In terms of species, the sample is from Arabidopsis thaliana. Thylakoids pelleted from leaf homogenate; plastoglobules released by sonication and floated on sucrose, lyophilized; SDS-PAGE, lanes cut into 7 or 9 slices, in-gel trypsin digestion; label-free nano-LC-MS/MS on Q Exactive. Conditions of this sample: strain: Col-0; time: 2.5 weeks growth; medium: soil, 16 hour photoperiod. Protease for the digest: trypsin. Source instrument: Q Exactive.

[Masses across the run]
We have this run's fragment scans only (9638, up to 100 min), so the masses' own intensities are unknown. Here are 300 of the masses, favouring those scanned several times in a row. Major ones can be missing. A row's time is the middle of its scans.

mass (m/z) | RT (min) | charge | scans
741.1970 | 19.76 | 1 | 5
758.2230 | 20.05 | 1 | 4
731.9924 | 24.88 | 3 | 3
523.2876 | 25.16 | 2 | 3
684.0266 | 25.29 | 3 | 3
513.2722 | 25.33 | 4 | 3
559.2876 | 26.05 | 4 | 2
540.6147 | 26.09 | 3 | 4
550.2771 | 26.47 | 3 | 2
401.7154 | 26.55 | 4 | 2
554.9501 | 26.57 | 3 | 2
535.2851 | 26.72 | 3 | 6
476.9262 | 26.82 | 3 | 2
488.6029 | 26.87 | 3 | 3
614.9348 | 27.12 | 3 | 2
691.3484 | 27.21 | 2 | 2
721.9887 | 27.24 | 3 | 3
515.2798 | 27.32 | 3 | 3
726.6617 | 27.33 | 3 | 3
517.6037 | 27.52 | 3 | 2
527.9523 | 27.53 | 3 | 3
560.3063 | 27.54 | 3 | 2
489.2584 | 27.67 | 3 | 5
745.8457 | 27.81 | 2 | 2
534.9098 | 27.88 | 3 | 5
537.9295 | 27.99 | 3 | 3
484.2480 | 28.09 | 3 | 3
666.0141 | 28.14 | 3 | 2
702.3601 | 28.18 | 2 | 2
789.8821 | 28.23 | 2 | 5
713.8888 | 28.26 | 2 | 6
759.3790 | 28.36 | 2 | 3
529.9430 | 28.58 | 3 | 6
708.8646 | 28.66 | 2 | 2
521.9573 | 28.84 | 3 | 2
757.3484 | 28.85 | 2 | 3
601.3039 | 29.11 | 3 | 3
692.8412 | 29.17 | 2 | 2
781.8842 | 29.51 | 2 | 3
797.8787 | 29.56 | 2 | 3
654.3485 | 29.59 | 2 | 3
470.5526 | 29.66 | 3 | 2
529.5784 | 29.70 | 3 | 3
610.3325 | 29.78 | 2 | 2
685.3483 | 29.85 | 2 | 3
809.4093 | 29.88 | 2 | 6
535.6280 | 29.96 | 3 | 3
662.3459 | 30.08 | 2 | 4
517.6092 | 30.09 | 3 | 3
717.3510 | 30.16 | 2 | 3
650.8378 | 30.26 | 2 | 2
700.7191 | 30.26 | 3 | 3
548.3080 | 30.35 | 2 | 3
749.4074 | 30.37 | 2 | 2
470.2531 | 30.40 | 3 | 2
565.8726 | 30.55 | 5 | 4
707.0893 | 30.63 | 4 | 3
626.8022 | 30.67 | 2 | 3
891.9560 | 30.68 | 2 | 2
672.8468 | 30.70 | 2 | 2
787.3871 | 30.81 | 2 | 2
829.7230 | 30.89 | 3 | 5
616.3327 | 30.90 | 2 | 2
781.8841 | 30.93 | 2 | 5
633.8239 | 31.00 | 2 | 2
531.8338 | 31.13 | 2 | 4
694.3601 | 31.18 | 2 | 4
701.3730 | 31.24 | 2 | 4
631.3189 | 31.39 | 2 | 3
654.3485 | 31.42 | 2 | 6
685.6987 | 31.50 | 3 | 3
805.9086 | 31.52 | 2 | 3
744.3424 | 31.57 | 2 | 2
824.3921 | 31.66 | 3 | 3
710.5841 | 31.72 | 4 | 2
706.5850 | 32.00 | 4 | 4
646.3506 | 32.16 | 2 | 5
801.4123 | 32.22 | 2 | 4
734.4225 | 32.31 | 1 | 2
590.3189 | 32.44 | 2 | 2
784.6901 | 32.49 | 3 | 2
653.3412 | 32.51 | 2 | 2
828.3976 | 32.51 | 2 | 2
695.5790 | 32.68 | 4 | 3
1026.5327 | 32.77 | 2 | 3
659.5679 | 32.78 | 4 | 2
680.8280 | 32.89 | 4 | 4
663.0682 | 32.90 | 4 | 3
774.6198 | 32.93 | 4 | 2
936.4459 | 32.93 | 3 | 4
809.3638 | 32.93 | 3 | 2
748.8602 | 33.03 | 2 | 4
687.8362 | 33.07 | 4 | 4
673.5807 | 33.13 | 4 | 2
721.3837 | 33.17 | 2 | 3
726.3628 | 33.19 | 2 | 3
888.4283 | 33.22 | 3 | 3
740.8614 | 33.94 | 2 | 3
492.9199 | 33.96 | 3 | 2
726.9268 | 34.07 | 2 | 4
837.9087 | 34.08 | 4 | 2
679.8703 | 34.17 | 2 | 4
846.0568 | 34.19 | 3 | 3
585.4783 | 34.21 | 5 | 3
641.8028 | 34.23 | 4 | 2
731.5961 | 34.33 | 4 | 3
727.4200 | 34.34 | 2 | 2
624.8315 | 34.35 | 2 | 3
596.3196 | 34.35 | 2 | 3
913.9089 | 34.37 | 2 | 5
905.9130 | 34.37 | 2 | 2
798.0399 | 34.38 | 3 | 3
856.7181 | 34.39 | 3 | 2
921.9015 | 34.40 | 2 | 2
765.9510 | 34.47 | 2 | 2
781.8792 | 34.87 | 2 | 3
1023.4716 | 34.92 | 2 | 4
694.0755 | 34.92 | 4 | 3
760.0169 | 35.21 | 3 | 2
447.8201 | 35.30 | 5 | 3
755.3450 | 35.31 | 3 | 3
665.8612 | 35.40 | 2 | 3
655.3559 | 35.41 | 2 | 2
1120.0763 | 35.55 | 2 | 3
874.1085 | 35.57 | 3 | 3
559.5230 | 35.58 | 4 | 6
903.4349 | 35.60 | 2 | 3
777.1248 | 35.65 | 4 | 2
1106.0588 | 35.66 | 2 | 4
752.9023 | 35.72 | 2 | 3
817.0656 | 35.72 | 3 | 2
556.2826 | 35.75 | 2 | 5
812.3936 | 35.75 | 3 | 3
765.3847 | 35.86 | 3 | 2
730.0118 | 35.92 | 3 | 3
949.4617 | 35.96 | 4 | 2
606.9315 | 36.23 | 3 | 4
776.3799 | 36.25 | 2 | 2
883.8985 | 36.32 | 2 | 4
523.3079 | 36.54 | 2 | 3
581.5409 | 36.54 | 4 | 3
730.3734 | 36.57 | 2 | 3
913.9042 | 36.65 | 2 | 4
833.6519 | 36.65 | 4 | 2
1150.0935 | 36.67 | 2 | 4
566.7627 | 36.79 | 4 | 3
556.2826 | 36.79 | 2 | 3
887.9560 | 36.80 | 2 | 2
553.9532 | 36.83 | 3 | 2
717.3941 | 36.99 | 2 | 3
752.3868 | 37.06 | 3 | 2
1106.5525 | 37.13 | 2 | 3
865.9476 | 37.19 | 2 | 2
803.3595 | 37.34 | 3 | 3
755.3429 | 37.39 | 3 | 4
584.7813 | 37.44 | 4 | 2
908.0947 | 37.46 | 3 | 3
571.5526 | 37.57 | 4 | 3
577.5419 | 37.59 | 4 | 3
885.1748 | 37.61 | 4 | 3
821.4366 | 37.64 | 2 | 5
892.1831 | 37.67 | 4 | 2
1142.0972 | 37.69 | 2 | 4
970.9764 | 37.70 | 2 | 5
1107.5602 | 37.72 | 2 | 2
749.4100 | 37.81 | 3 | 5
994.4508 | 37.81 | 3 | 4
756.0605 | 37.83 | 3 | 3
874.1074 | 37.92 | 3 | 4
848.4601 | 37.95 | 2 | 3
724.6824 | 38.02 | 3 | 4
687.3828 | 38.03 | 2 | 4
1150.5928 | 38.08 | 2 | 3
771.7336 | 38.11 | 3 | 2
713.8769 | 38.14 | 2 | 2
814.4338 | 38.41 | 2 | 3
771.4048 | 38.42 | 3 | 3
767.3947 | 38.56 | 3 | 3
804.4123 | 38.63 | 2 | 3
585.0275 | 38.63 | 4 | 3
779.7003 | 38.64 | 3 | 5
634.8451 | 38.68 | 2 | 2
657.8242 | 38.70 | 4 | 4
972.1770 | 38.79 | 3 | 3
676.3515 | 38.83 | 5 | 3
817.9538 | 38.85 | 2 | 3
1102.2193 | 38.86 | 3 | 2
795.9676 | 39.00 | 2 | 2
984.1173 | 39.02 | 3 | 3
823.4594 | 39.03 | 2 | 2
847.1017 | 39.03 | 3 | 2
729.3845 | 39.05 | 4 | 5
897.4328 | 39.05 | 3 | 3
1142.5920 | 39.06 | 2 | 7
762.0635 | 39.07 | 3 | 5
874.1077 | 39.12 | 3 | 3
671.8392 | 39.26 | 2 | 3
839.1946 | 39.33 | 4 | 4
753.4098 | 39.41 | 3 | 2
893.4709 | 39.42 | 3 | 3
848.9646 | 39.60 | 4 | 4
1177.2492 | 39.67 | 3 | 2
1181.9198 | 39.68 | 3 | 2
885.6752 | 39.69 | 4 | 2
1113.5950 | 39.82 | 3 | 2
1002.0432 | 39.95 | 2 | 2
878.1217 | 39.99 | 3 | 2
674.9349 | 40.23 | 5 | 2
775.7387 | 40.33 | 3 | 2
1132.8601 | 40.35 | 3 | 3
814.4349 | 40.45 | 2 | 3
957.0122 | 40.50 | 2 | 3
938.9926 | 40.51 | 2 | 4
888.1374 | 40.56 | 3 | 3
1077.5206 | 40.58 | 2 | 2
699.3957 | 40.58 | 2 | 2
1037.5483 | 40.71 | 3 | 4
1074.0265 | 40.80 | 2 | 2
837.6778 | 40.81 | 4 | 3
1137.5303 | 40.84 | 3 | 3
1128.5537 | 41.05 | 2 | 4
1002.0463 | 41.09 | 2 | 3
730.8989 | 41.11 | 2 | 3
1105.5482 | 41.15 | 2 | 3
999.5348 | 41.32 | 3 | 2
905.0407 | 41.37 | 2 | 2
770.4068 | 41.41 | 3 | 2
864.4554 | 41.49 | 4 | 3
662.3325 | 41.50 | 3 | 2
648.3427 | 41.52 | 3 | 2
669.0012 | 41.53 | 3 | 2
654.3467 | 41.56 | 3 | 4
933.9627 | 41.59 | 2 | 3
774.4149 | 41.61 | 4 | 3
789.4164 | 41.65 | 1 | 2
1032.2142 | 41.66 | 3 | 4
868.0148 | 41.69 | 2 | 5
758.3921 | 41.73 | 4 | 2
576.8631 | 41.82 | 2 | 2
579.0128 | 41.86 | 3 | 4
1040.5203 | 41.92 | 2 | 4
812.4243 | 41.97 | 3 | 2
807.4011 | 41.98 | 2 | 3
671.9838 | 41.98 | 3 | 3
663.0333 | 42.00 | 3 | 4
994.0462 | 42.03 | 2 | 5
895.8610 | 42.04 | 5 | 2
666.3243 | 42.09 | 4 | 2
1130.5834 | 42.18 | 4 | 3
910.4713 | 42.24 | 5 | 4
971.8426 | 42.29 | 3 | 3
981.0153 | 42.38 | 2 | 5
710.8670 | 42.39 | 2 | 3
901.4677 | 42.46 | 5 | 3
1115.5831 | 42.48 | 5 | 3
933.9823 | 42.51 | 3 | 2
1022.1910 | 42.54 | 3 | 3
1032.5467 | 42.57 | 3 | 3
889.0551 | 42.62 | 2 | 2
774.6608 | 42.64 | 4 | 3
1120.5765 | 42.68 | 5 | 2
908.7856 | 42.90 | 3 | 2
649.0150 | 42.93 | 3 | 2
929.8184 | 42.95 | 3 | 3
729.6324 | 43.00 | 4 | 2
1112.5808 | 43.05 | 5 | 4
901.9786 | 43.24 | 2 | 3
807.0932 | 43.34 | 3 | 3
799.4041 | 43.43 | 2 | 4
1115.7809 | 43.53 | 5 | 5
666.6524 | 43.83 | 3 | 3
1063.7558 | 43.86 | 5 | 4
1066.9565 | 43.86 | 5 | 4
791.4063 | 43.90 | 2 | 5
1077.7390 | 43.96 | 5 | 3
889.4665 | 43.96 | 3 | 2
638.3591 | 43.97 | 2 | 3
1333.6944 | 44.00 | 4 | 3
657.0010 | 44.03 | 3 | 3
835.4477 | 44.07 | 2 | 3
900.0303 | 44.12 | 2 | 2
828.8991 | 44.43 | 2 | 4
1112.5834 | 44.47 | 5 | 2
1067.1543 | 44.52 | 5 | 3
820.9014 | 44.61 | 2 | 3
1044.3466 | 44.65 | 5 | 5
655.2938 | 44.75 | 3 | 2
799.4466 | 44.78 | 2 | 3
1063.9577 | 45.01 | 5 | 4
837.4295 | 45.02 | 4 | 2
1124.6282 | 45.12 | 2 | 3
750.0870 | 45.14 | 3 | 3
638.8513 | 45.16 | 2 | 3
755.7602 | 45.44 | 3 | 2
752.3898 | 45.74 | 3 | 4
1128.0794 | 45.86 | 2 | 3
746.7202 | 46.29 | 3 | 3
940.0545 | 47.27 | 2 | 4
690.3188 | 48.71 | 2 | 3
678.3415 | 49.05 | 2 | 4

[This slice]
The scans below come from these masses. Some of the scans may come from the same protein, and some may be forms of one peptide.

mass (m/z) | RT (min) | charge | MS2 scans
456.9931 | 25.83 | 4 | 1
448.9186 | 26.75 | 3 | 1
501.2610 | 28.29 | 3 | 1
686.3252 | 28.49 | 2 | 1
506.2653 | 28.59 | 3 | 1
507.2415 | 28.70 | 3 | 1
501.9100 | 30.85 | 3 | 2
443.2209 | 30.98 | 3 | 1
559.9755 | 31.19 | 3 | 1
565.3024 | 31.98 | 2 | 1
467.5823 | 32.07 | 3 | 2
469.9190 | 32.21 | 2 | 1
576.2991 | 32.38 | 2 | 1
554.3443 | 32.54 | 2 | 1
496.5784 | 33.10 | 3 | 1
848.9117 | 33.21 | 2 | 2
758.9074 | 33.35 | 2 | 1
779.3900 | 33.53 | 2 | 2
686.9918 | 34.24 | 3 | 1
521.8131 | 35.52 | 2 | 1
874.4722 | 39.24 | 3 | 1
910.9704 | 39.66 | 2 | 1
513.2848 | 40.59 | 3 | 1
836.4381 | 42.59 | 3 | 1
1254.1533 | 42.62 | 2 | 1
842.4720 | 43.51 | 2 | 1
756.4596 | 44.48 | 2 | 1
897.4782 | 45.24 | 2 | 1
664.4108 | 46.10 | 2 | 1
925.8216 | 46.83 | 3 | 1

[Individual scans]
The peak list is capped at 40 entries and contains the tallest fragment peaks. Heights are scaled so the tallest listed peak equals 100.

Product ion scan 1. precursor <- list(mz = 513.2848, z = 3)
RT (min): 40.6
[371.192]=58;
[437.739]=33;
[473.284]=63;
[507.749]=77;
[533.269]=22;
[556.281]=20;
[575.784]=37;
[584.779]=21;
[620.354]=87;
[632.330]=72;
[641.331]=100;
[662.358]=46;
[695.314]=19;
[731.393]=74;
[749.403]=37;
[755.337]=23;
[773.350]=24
Explained peaks:
y4 473.284
y5 620.354
y6 773.350
y9++ 507.749
y10++ 556.281
y6-H2O 755.337
Candidates:
1) LVLTPAAVEFLNAR with an aluminium ion in place of three protons (+23.958 Da) (unlocalised) - weak, 40%

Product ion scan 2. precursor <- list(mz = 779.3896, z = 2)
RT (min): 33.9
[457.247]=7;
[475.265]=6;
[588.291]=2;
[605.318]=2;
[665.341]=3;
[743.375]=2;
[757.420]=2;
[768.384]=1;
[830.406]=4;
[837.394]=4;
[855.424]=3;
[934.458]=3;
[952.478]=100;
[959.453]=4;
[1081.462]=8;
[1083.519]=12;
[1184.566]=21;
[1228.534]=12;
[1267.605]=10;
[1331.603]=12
Explained peaks:
y6 768.384
y7 855.424
y8 952.478
y9 1083.519
y10 1184.566
y11 1331.603
b4 475.265
y8-H2O 934.458
y11-CH4SO 1267.605
b4-H2O 457.247
b5-H2O 588.291
Candidates:
1) IIM(+15.99)TMPSYTSLER - very strong, 99%

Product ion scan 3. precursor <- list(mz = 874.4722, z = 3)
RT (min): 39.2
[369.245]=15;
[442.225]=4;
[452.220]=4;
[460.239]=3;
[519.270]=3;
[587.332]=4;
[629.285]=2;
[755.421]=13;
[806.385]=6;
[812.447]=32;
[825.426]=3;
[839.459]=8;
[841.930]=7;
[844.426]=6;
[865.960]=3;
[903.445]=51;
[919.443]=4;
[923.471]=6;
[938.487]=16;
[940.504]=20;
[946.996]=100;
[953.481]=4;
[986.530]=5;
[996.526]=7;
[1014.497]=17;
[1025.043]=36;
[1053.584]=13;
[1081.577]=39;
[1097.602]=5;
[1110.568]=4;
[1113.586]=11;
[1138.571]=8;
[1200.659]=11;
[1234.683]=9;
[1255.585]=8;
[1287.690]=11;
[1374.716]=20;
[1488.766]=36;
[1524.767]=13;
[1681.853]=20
Explained peaks:
y5 587.332
y7 755.421
y8 812.447
y9 940.504
y10 1053.584
y11 1200.659
y12 1287.690
y13 1374.716
y14 1488.766
y16++ 841.930
y18++ 946.996
y19++ 996.526
y20++ 1025.043
y21++ 1081.577
b5 460.239
y9-NH3 923.471
y18-NH3++ 938.487
b5-H2O 442.225
int PLGHN 519.270
Candidates:
1) ASTSLLGVPLGHNSSFLQGPAFAPPR - very strong, 99%

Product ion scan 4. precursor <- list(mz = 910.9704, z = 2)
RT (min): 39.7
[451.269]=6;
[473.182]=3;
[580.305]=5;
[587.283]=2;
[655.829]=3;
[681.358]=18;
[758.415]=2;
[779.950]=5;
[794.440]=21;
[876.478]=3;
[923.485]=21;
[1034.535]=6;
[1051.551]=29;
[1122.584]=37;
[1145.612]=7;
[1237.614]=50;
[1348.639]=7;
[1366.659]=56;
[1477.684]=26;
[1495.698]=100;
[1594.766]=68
Explained peaks:
y3 451.269
y4 580.305
y5 681.358
y6 794.440
y7 923.485
y8 1051.551
y9 1122.584
y10 1237.614
y11 1366.659
y12 1495.698
y13 1594.766
y8-NH3 1034.535
y11-H2O 1348.639
y12-H2O 1477.684
Candidates:
1) ILVEEDAQELTELYR - very strong, 99%

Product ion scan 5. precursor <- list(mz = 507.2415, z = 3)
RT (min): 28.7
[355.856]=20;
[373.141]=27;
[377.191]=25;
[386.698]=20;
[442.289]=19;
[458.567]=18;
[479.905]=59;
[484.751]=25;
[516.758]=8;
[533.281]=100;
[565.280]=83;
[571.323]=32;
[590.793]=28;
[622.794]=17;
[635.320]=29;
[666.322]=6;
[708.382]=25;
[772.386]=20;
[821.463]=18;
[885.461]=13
Explained peaks:
y5 635.320
y6 772.386
y6++ 386.698
y7 885.461
y8++ 516.758
y9++ 565.280
y9+++ 377.191
y10++ 622.794
y5-CH4SO 571.323
y6-CH4SO 708.382
y7-CH4SO 821.463
y8-CH4SO++ 484.751
y9-CH4SO++ 533.281
y10-CH4SO++ 590.793
Candidates:
1) QFDPM(+15.99)LHEAIM(+15.99)R - very strong, 99%

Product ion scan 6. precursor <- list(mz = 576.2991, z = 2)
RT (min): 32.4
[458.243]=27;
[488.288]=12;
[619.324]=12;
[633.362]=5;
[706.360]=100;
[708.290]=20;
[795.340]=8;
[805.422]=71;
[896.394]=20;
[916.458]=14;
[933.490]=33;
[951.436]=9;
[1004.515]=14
Explained peaks:
y4 488.288
y5 619.324
y6 706.360
y7 805.422
y8 933.490
y9 1004.515
y8-NH3 916.458
y8-H2O++ 458.243
Candidates:
1) FAQVSMELAR - very strong, 99%

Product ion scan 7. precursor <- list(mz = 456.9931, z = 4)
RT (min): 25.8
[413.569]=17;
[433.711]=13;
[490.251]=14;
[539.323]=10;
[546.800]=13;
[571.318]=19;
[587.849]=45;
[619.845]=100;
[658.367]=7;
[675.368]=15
Explained peaks:
y9++ 571.318
y10++ 619.845
y10+++ 413.569
y9-CH4SO++ 539.323
y10-CH4SO++ 587.849
y11-H2O++ 675.368
Candidates:
1) DVAATEPPM(+15.99)HLHHLLK - weak, 60%

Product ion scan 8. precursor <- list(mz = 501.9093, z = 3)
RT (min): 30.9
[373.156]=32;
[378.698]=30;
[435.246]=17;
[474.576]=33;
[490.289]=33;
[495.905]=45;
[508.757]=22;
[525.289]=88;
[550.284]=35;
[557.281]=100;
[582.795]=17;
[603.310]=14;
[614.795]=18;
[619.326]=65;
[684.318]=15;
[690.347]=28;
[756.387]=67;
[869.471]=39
Compared with scan 5, this peptide measures about 16.00 Da lighter. Moved by the same mass, divided by the ion's charge: scan 5's y5 to 619.326, y6 to 756.387, y6++ to 378.698, y7 to 869.471, y8++ to 508.757.
Explained peaks:
y4 490.289
y5 619.326
y6 756.387
y6++ 378.698
y7 869.471
y8++ 508.757
y9++ 557.281
y10++ 614.795
y10-CH4SO++ 582.795
b3-H2O 373.156
p-H2O+++ 495.905
Candidates:
1) QFDPM(+15.99)LHEAIMR - very strong, 99%

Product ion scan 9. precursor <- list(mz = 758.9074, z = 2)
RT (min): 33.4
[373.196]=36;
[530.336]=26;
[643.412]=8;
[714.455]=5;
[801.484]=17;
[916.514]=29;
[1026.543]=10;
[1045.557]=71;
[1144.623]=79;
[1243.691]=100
Explained peaks:
y6 530.336
y7 643.412
y8 714.455
y9 801.484
y10 916.514
y11 1045.557
y12 1144.623
y13 1243.691
b3 373.196
Candidates:
1) C[+71.0371]VVVEDSAIGLAAAK - strong, 90%

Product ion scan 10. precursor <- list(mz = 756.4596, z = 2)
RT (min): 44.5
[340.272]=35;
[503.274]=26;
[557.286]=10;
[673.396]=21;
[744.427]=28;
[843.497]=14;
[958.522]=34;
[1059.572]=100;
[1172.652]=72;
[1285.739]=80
Explained peaks:
y6 673.396
y7 744.427
y8 843.497
y9 958.522
y10 1059.572
y11 1172.652
y12 1285.739
Candidates:
1) LILLTDVAGILENK - very strong, 99%

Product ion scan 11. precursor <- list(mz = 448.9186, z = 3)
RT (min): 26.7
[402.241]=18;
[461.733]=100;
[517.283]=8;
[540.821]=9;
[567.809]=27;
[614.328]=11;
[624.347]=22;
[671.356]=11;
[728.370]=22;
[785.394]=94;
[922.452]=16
Explained peaks:
y3 402.241
y5 614.328
y6 671.356
y7 728.370
y8 785.394
y9 922.452
y9++ 461.733
y11++ 567.809
y12++ 624.347
Candidates:
1) PILVHGGGPDINR - very strong, 99%

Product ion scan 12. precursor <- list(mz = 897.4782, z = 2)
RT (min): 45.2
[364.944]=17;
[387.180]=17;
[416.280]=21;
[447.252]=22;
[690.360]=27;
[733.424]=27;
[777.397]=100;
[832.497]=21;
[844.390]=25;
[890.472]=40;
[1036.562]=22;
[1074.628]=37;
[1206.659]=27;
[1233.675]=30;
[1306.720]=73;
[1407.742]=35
Explained peaks:
y4 416.280
y7 733.424
y8 832.497
y10 1074.628
y12 1306.720
y13 1407.742
b4 387.180
Candidates:
1) VTDATTMEIVSMVLVGK - strong, 90%

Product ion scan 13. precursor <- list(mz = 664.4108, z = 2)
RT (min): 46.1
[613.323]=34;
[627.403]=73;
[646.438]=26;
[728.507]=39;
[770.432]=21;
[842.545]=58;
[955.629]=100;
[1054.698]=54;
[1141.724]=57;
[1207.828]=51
Explained peaks:
y6 728.507
y7 842.545
y8 955.629
y9 1054.698
y10 1141.724
Candidates:
1) WSVLNTILLLR - very strong, 99%

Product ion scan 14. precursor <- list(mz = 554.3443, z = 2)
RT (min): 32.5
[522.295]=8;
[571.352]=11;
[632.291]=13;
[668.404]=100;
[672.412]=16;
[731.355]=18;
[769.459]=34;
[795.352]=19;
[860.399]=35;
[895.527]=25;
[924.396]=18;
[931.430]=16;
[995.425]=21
Explained peaks:
y5 571.352
y6 668.404
y8 895.527
int PPVEV 522.295
Candidates:
1) LVNLPPVEVK - strong, 90%

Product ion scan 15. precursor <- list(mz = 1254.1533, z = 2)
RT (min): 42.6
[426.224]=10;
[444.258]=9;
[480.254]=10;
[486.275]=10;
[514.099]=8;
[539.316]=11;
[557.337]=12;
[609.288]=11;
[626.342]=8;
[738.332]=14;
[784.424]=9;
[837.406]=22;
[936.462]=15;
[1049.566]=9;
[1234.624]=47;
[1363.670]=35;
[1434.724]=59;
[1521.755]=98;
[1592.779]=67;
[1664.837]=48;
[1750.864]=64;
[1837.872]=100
Explained peaks:
y4 480.254
y5 609.288
y6 738.332
y7 837.406
y8 936.462
y9 1049.566
y12 1234.624
y13 1363.670
y14 1434.724
y15 1521.755
y16 1592.779
y18 1750.864
y19 1837.872
b6 557.337
b6-H2O 539.316
Candidates:
1) LAISTALSSAASAEGGAIVVEEFGEK - very strong, 99%

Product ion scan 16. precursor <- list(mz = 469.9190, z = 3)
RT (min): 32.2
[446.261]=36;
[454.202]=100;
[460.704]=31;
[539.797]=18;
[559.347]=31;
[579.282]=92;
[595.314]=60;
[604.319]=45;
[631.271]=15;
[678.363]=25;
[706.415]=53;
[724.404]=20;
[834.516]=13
Explained peaks:
y4 446.261
y5 559.347
y6 706.415
y7 834.516
y9++ 539.797
y10++ 604.319
y10-H2O++ 595.314
Candidates:
1) SIEDEKFLLADK - very strong, 99%

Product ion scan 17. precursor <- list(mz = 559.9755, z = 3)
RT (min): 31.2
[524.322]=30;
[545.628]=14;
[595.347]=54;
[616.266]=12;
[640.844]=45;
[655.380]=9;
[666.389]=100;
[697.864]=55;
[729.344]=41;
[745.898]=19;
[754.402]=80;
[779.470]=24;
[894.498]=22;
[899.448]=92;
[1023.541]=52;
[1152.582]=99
Explained peaks:
y5 595.347
y6 666.389
y7 779.470
y8 894.498
y9 1023.541
y10 1152.582
y11++ 640.844
y12++ 697.864
y13++ 754.402
b6 655.380
b8 899.448
y13-NH3++ 745.898
Candidates:
1) AVINKEEDIAAYTIK - very strong, 99%

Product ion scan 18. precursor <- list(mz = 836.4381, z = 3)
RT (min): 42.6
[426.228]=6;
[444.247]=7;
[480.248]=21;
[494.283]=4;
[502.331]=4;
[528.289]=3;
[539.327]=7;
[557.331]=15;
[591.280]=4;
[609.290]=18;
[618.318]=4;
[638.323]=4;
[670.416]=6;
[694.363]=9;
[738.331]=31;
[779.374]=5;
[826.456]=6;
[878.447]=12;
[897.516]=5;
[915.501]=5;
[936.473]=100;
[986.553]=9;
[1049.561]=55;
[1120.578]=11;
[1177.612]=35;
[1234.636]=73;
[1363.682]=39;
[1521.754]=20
The same neutral mass as scan 15, in a different charge state and at about the same time. The peaks in common include scan 15's y4, y5, y6, y8, y9, y12, y13 and y15.
Explained peaks:
y4 480.248
y5 609.290
y6 738.331
y8 936.473
y9 1049.561
y10 1120.578
y11 1177.612
y12 1234.636
y13 1363.682
y15 1521.754
b6 557.331
b7 670.416
b11 986.553
y5-H2O 591.280
b6-H2O 539.327
b10-H2O 897.516
Candidates:
1) LAISTALSSAASAEGGAIVVEEFGEK - very strong, 99%

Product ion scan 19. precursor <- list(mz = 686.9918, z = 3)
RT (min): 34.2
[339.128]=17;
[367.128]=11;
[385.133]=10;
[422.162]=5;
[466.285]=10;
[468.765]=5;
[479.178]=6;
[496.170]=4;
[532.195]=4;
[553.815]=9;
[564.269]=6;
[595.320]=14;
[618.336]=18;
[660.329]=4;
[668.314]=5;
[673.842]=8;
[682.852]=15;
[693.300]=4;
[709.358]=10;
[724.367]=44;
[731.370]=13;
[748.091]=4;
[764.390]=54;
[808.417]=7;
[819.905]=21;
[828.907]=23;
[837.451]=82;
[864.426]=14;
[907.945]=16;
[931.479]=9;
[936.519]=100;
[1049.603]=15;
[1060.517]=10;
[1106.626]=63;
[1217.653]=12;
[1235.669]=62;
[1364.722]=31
Explained peaks:
y3 466.285
y4 595.320
y5 724.367
y6 837.451
y7 936.519
y7++ 468.765
y8 1049.603
y9 1106.626
y9++ 553.815
y10 1235.669
y10++ 618.336
y11 1364.722
y11++ 682.852
y12++ 764.390
y13++ 828.907
y14++ 864.426
y15++ 907.945
b5 532.195
y10-H2O 1217.653
y11-H2O++ 673.842
y13-H2O++ 819.905
b4-H2O 385.133
int YEEG 479.178
Candidates:
1) EDSAEYEEGIVLEEYRK - very strong, 99%

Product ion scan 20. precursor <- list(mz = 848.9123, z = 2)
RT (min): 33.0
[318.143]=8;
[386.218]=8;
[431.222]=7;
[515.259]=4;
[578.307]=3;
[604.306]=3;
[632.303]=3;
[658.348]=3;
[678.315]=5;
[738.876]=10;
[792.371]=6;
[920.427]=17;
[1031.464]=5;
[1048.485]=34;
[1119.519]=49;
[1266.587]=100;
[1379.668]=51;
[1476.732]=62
Explained peaks: no ion series assigned
Candidates: none found

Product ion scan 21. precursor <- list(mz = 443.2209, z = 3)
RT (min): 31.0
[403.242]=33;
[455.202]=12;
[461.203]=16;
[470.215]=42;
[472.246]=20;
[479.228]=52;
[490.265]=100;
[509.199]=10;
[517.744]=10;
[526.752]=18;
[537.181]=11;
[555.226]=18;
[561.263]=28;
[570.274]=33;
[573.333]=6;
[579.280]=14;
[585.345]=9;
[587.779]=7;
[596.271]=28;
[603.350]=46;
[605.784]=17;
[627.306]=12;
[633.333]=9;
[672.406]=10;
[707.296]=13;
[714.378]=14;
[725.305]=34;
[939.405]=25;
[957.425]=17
Explained peaks:
y4 490.265
y5 603.350
y8 957.425
y10++ 579.280
b7 725.305
y5-H2O 585.345
y8-H2O 939.405
y8-H2O++ 470.215
y9-H2O++ 526.752
y10-H2O++ 570.274
y11-H2O++ 605.784
b7-H2O 707.296
Candidates:
1) VASLSNELSVER, carrying an aluminium ion in place of three protons (+23.958 Da) at an undetermined site - weak, 40%

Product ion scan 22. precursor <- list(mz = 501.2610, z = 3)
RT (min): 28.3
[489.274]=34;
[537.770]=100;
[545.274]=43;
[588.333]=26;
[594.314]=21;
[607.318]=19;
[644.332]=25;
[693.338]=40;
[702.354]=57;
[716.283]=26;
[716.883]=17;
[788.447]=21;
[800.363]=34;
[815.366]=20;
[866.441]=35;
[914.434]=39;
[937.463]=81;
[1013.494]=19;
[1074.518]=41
Explained peaks:
y4 489.274
y5 588.333
y7 866.441
y8 937.463
y9 1074.518
y9++ 537.770
y10++ 594.314
b8 914.434
b9 1013.494
y12-NH3++ 693.338
Candidates:
1) VNTLHAYDVVDQK - very strong, 99%

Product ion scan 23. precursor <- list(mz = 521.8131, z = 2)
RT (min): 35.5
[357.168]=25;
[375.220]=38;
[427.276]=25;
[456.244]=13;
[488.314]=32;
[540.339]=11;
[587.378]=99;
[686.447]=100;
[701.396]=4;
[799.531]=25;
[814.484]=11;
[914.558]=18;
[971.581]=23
Explained peaks:
y4 488.314
y5 587.378
y6 686.447
y7 799.531
y8 914.558
y9 971.581
b5 456.244
Candidates:
1) AGDLVVIDLK - very strong, 99%

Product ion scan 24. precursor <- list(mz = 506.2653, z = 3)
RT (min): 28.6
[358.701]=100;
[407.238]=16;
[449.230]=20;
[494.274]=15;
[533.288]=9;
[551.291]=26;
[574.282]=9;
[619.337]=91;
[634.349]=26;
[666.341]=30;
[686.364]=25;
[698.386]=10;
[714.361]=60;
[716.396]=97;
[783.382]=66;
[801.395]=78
Explained peaks:
y4 449.230
y6 619.337
y7 716.396
y7++ 358.701
b4 407.238
b5 494.274
b6 551.291
b7 714.361
b8 801.395
y7-H2O 698.386
b6-H2O 533.288
b8-H2O 783.382
a7 686.364
Candidates:
1) GVHLSGYSPLGSQSK - very strong, 99%

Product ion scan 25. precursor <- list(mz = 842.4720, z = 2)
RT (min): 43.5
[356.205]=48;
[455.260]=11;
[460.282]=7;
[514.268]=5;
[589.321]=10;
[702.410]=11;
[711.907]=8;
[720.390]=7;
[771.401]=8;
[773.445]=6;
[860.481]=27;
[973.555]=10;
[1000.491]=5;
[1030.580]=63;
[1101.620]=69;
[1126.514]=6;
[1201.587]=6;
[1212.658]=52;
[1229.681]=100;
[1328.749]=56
Explained peaks:
y4 460.282
y5 589.321
y6 702.410
y7 773.445
y8 860.481
y9 973.555
y10 1030.580
y11 1101.620
y12 1229.681
y13 1328.749
b4 455.260
y12-NH3 1212.658
y14-NH3++ 720.390
Candidates:
1) LNQVQAGLSALEEALK - very strong, 99%

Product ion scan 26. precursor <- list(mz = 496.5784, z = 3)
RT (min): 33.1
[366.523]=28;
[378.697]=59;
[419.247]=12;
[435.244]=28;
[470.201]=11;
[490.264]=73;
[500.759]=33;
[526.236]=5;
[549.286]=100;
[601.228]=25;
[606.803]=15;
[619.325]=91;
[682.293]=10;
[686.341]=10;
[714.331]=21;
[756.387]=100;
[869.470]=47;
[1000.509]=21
Relative to scan 8, this peptide measures about 15.99 Da lighter. The peaks in common include that scan's y5, y6, y6++ and y7. Shifted by that mass, divided by the ion's charge: scan 8's y8++ to 500.759, y9++ to 549.286, y10++ to 606.803.
Explained peaks:
y3 419.247
y5 619.325
y6 756.387
y6++ 378.697
y7 869.470
y7++ 435.244
y8 1000.509
y8++ 500.759
y9++ 549.286
y10++ 606.803
b4-H2O 470.201
b6-H2O 714.331
b9-H2O++ 526.236
Candidates:
1) QFDPMLHEAIMR - very strong, 99%

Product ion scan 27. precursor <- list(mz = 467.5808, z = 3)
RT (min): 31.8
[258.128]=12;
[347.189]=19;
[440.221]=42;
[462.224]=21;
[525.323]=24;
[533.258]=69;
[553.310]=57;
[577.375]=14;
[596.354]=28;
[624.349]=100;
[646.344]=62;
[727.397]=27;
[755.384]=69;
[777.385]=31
Explained peaks:
y3 347.189
y4 462.224
y5 533.258
y6 646.344
y7 777.385
b4 440.221
b5 553.310
b6 624.349
b7 755.384
y5-H2O++ 258.128
a6 596.354
a7 727.397
Candidates:
1) DRPAIAMIADAEK - very strong, 99%

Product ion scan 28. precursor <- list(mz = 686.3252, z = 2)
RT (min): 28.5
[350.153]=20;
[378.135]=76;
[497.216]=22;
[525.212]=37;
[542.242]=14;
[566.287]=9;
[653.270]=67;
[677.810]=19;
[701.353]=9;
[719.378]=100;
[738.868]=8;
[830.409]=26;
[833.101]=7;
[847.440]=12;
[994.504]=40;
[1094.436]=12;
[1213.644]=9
Explained peaks:
y6 719.378
y7 847.440
y8 994.504
y9++ 566.287
b4 525.212
b5 653.270
y7-NH3 830.409
b9-H2O 1094.436
a4 497.216
p-NH3++ 677.810
int EHFQ 542.242
Candidates:
1) [-17.0265]-QEHFQPTC[+71.0371]SIK - strong, 90%

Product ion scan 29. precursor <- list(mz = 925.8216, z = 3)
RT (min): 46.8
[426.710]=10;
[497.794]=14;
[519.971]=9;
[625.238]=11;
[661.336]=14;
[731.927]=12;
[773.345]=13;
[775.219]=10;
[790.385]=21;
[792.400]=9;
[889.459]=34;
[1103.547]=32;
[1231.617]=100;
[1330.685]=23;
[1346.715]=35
Explained peaks:
y5 661.336
y6 790.385
y7 889.459
y9 1103.547
y11 1231.617
y12 1330.685
b12 1346.715
Candidates:
1) DVLNILHNLQADVVGADVVEFNPQR - strong, 90%

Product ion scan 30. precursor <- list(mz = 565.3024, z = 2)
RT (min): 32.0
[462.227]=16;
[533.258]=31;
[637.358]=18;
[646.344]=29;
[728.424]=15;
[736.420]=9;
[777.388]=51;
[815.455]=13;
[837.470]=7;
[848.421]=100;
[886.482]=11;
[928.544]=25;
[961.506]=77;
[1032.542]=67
Relative to scan 27, this peptide measures about 271.13 Da lighter. Recurring here: scan 27's y5, y6 and y7.
Explained peaks:
y5 533.258
y6 646.344
y7 777.388
y8 848.421
y9 961.506
y10 1032.542
Candidates:
1) PAIAMIADAEK - very strong, 99%

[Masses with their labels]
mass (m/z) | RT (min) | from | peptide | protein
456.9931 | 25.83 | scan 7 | DVAATEPPM(+15.99)HLHHLLK (uncertain) | PAB, if the peptide is right
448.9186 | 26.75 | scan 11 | PILVHGGGPDINR | NAGK
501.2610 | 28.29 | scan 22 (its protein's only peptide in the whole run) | VNTLHAYDVVDQK | NSP5 (rests on one peptide)
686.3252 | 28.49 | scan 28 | [-17.0265]-QEHFQPTC[+71.0371]SIK | CYSC1
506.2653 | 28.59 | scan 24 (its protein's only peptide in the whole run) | GVHLSGYSPLGSQSK | AKR4C8 (rests on one peptide)
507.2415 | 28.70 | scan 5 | QFDPM(+15.99)LHEAIM(+15.99)R | GrpE protein homolog (Q9XQC7)
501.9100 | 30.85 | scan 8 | QFDPM(+15.99)LHEAIMR | GrpE protein homolog (Q9XQC7)
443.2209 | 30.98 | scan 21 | VASLSNELSVER plus an aluminium ion in place of three protons (+23.958 Da), site not determined (only a guess) | GrpE protein homolog (Q9XQC7), if the peptide is right
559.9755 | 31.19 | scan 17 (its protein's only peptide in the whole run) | AVINKEEDIAAYTIK | At1g75280 (rests on one peptide)
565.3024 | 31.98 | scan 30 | PAIAMIADAEK | CYSC1
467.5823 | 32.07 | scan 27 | DRPAIAMIADAEK | CYSC1
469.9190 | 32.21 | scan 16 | SIEDEKFLLADK | GrpE protein homolog (Q9XQC7)
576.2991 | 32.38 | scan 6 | FAQVSMELAR | CCS
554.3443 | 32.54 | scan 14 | LVNLPPVEVK | At3g45770
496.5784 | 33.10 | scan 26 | QFDPMLHEAIMR | GrpE protein homolog (Q9XQC7)
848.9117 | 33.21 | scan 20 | unknown | -
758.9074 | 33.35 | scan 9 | C[+71.0371]VVVEDSAIGLAAAK | CBBY
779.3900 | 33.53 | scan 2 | IIM(+15.99)TMPSYTSLER | CYSC1
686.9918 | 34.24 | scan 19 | EDSAEYEEGIVLEEYRK | GrpE protein homolog (Q9XQC7)
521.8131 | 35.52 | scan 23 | AGDLVVIDLK | FKBP17-2
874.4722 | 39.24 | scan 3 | ASTSLLGVPLGHNSSFLQGPAFAPPR | ARGAH1
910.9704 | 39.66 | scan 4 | ILVEEDAQELTELYR | PAB
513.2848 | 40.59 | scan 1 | LVLTPAAVEFLNAR and an aluminium ion in place of three protons (+23.958 Da), position not fixed by the fragments (only a guess) | RPL4, if the peptide is right
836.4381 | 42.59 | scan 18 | LAISTALSSAASAEGGAIVVEEFGEK | RPL4
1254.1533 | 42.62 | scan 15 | LAISTALSSAASAEGGAIVVEEFGEK | RPL4
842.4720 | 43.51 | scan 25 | LNQVQAGLSALEEALK | MET1
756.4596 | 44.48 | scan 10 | LILLTDVAGILENK | NAGK
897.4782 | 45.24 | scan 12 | VTDATTMEIVSMVLVGK | NAGK
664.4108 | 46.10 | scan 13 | WSVLNTILLLR | A_TM021B04.11 protein (O04645)
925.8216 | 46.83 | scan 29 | DVLNILHNLQADVVGADVVEFNPQR | ARGAH1

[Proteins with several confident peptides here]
- Scans 2, 27, 28 and 30: 4 peptides of Bifunctional L-3-cyanoalanine synthase/cysteine synthase C1, mitochondrial (CYSC1, Q9S757). These scans cover residues 80-103 and 137-149 of its 368 residues.
- Scans 3 and 29: 2 peptides of Arginase 1, mitochondrial (ARGAH1, P46637). These scans cover residues 63-88 and 294-318 of its 342 residues.
- Scans 5, 8, 16, 19 and 26: 3 peptides of GrpE protein homolog (EMB1241, Q9XQC7). These scans cover residues 140-151 and 252-280 of its 326 residues. Scan 21 may belong here too.
- Scans 10, 11 and 12: 3 peptides of Acetylglutamate kinase, chloroplastic (NAGK, Q9SCL7). These scans cover residues 120-132, 149-165 and 261-274 of its 347 residues.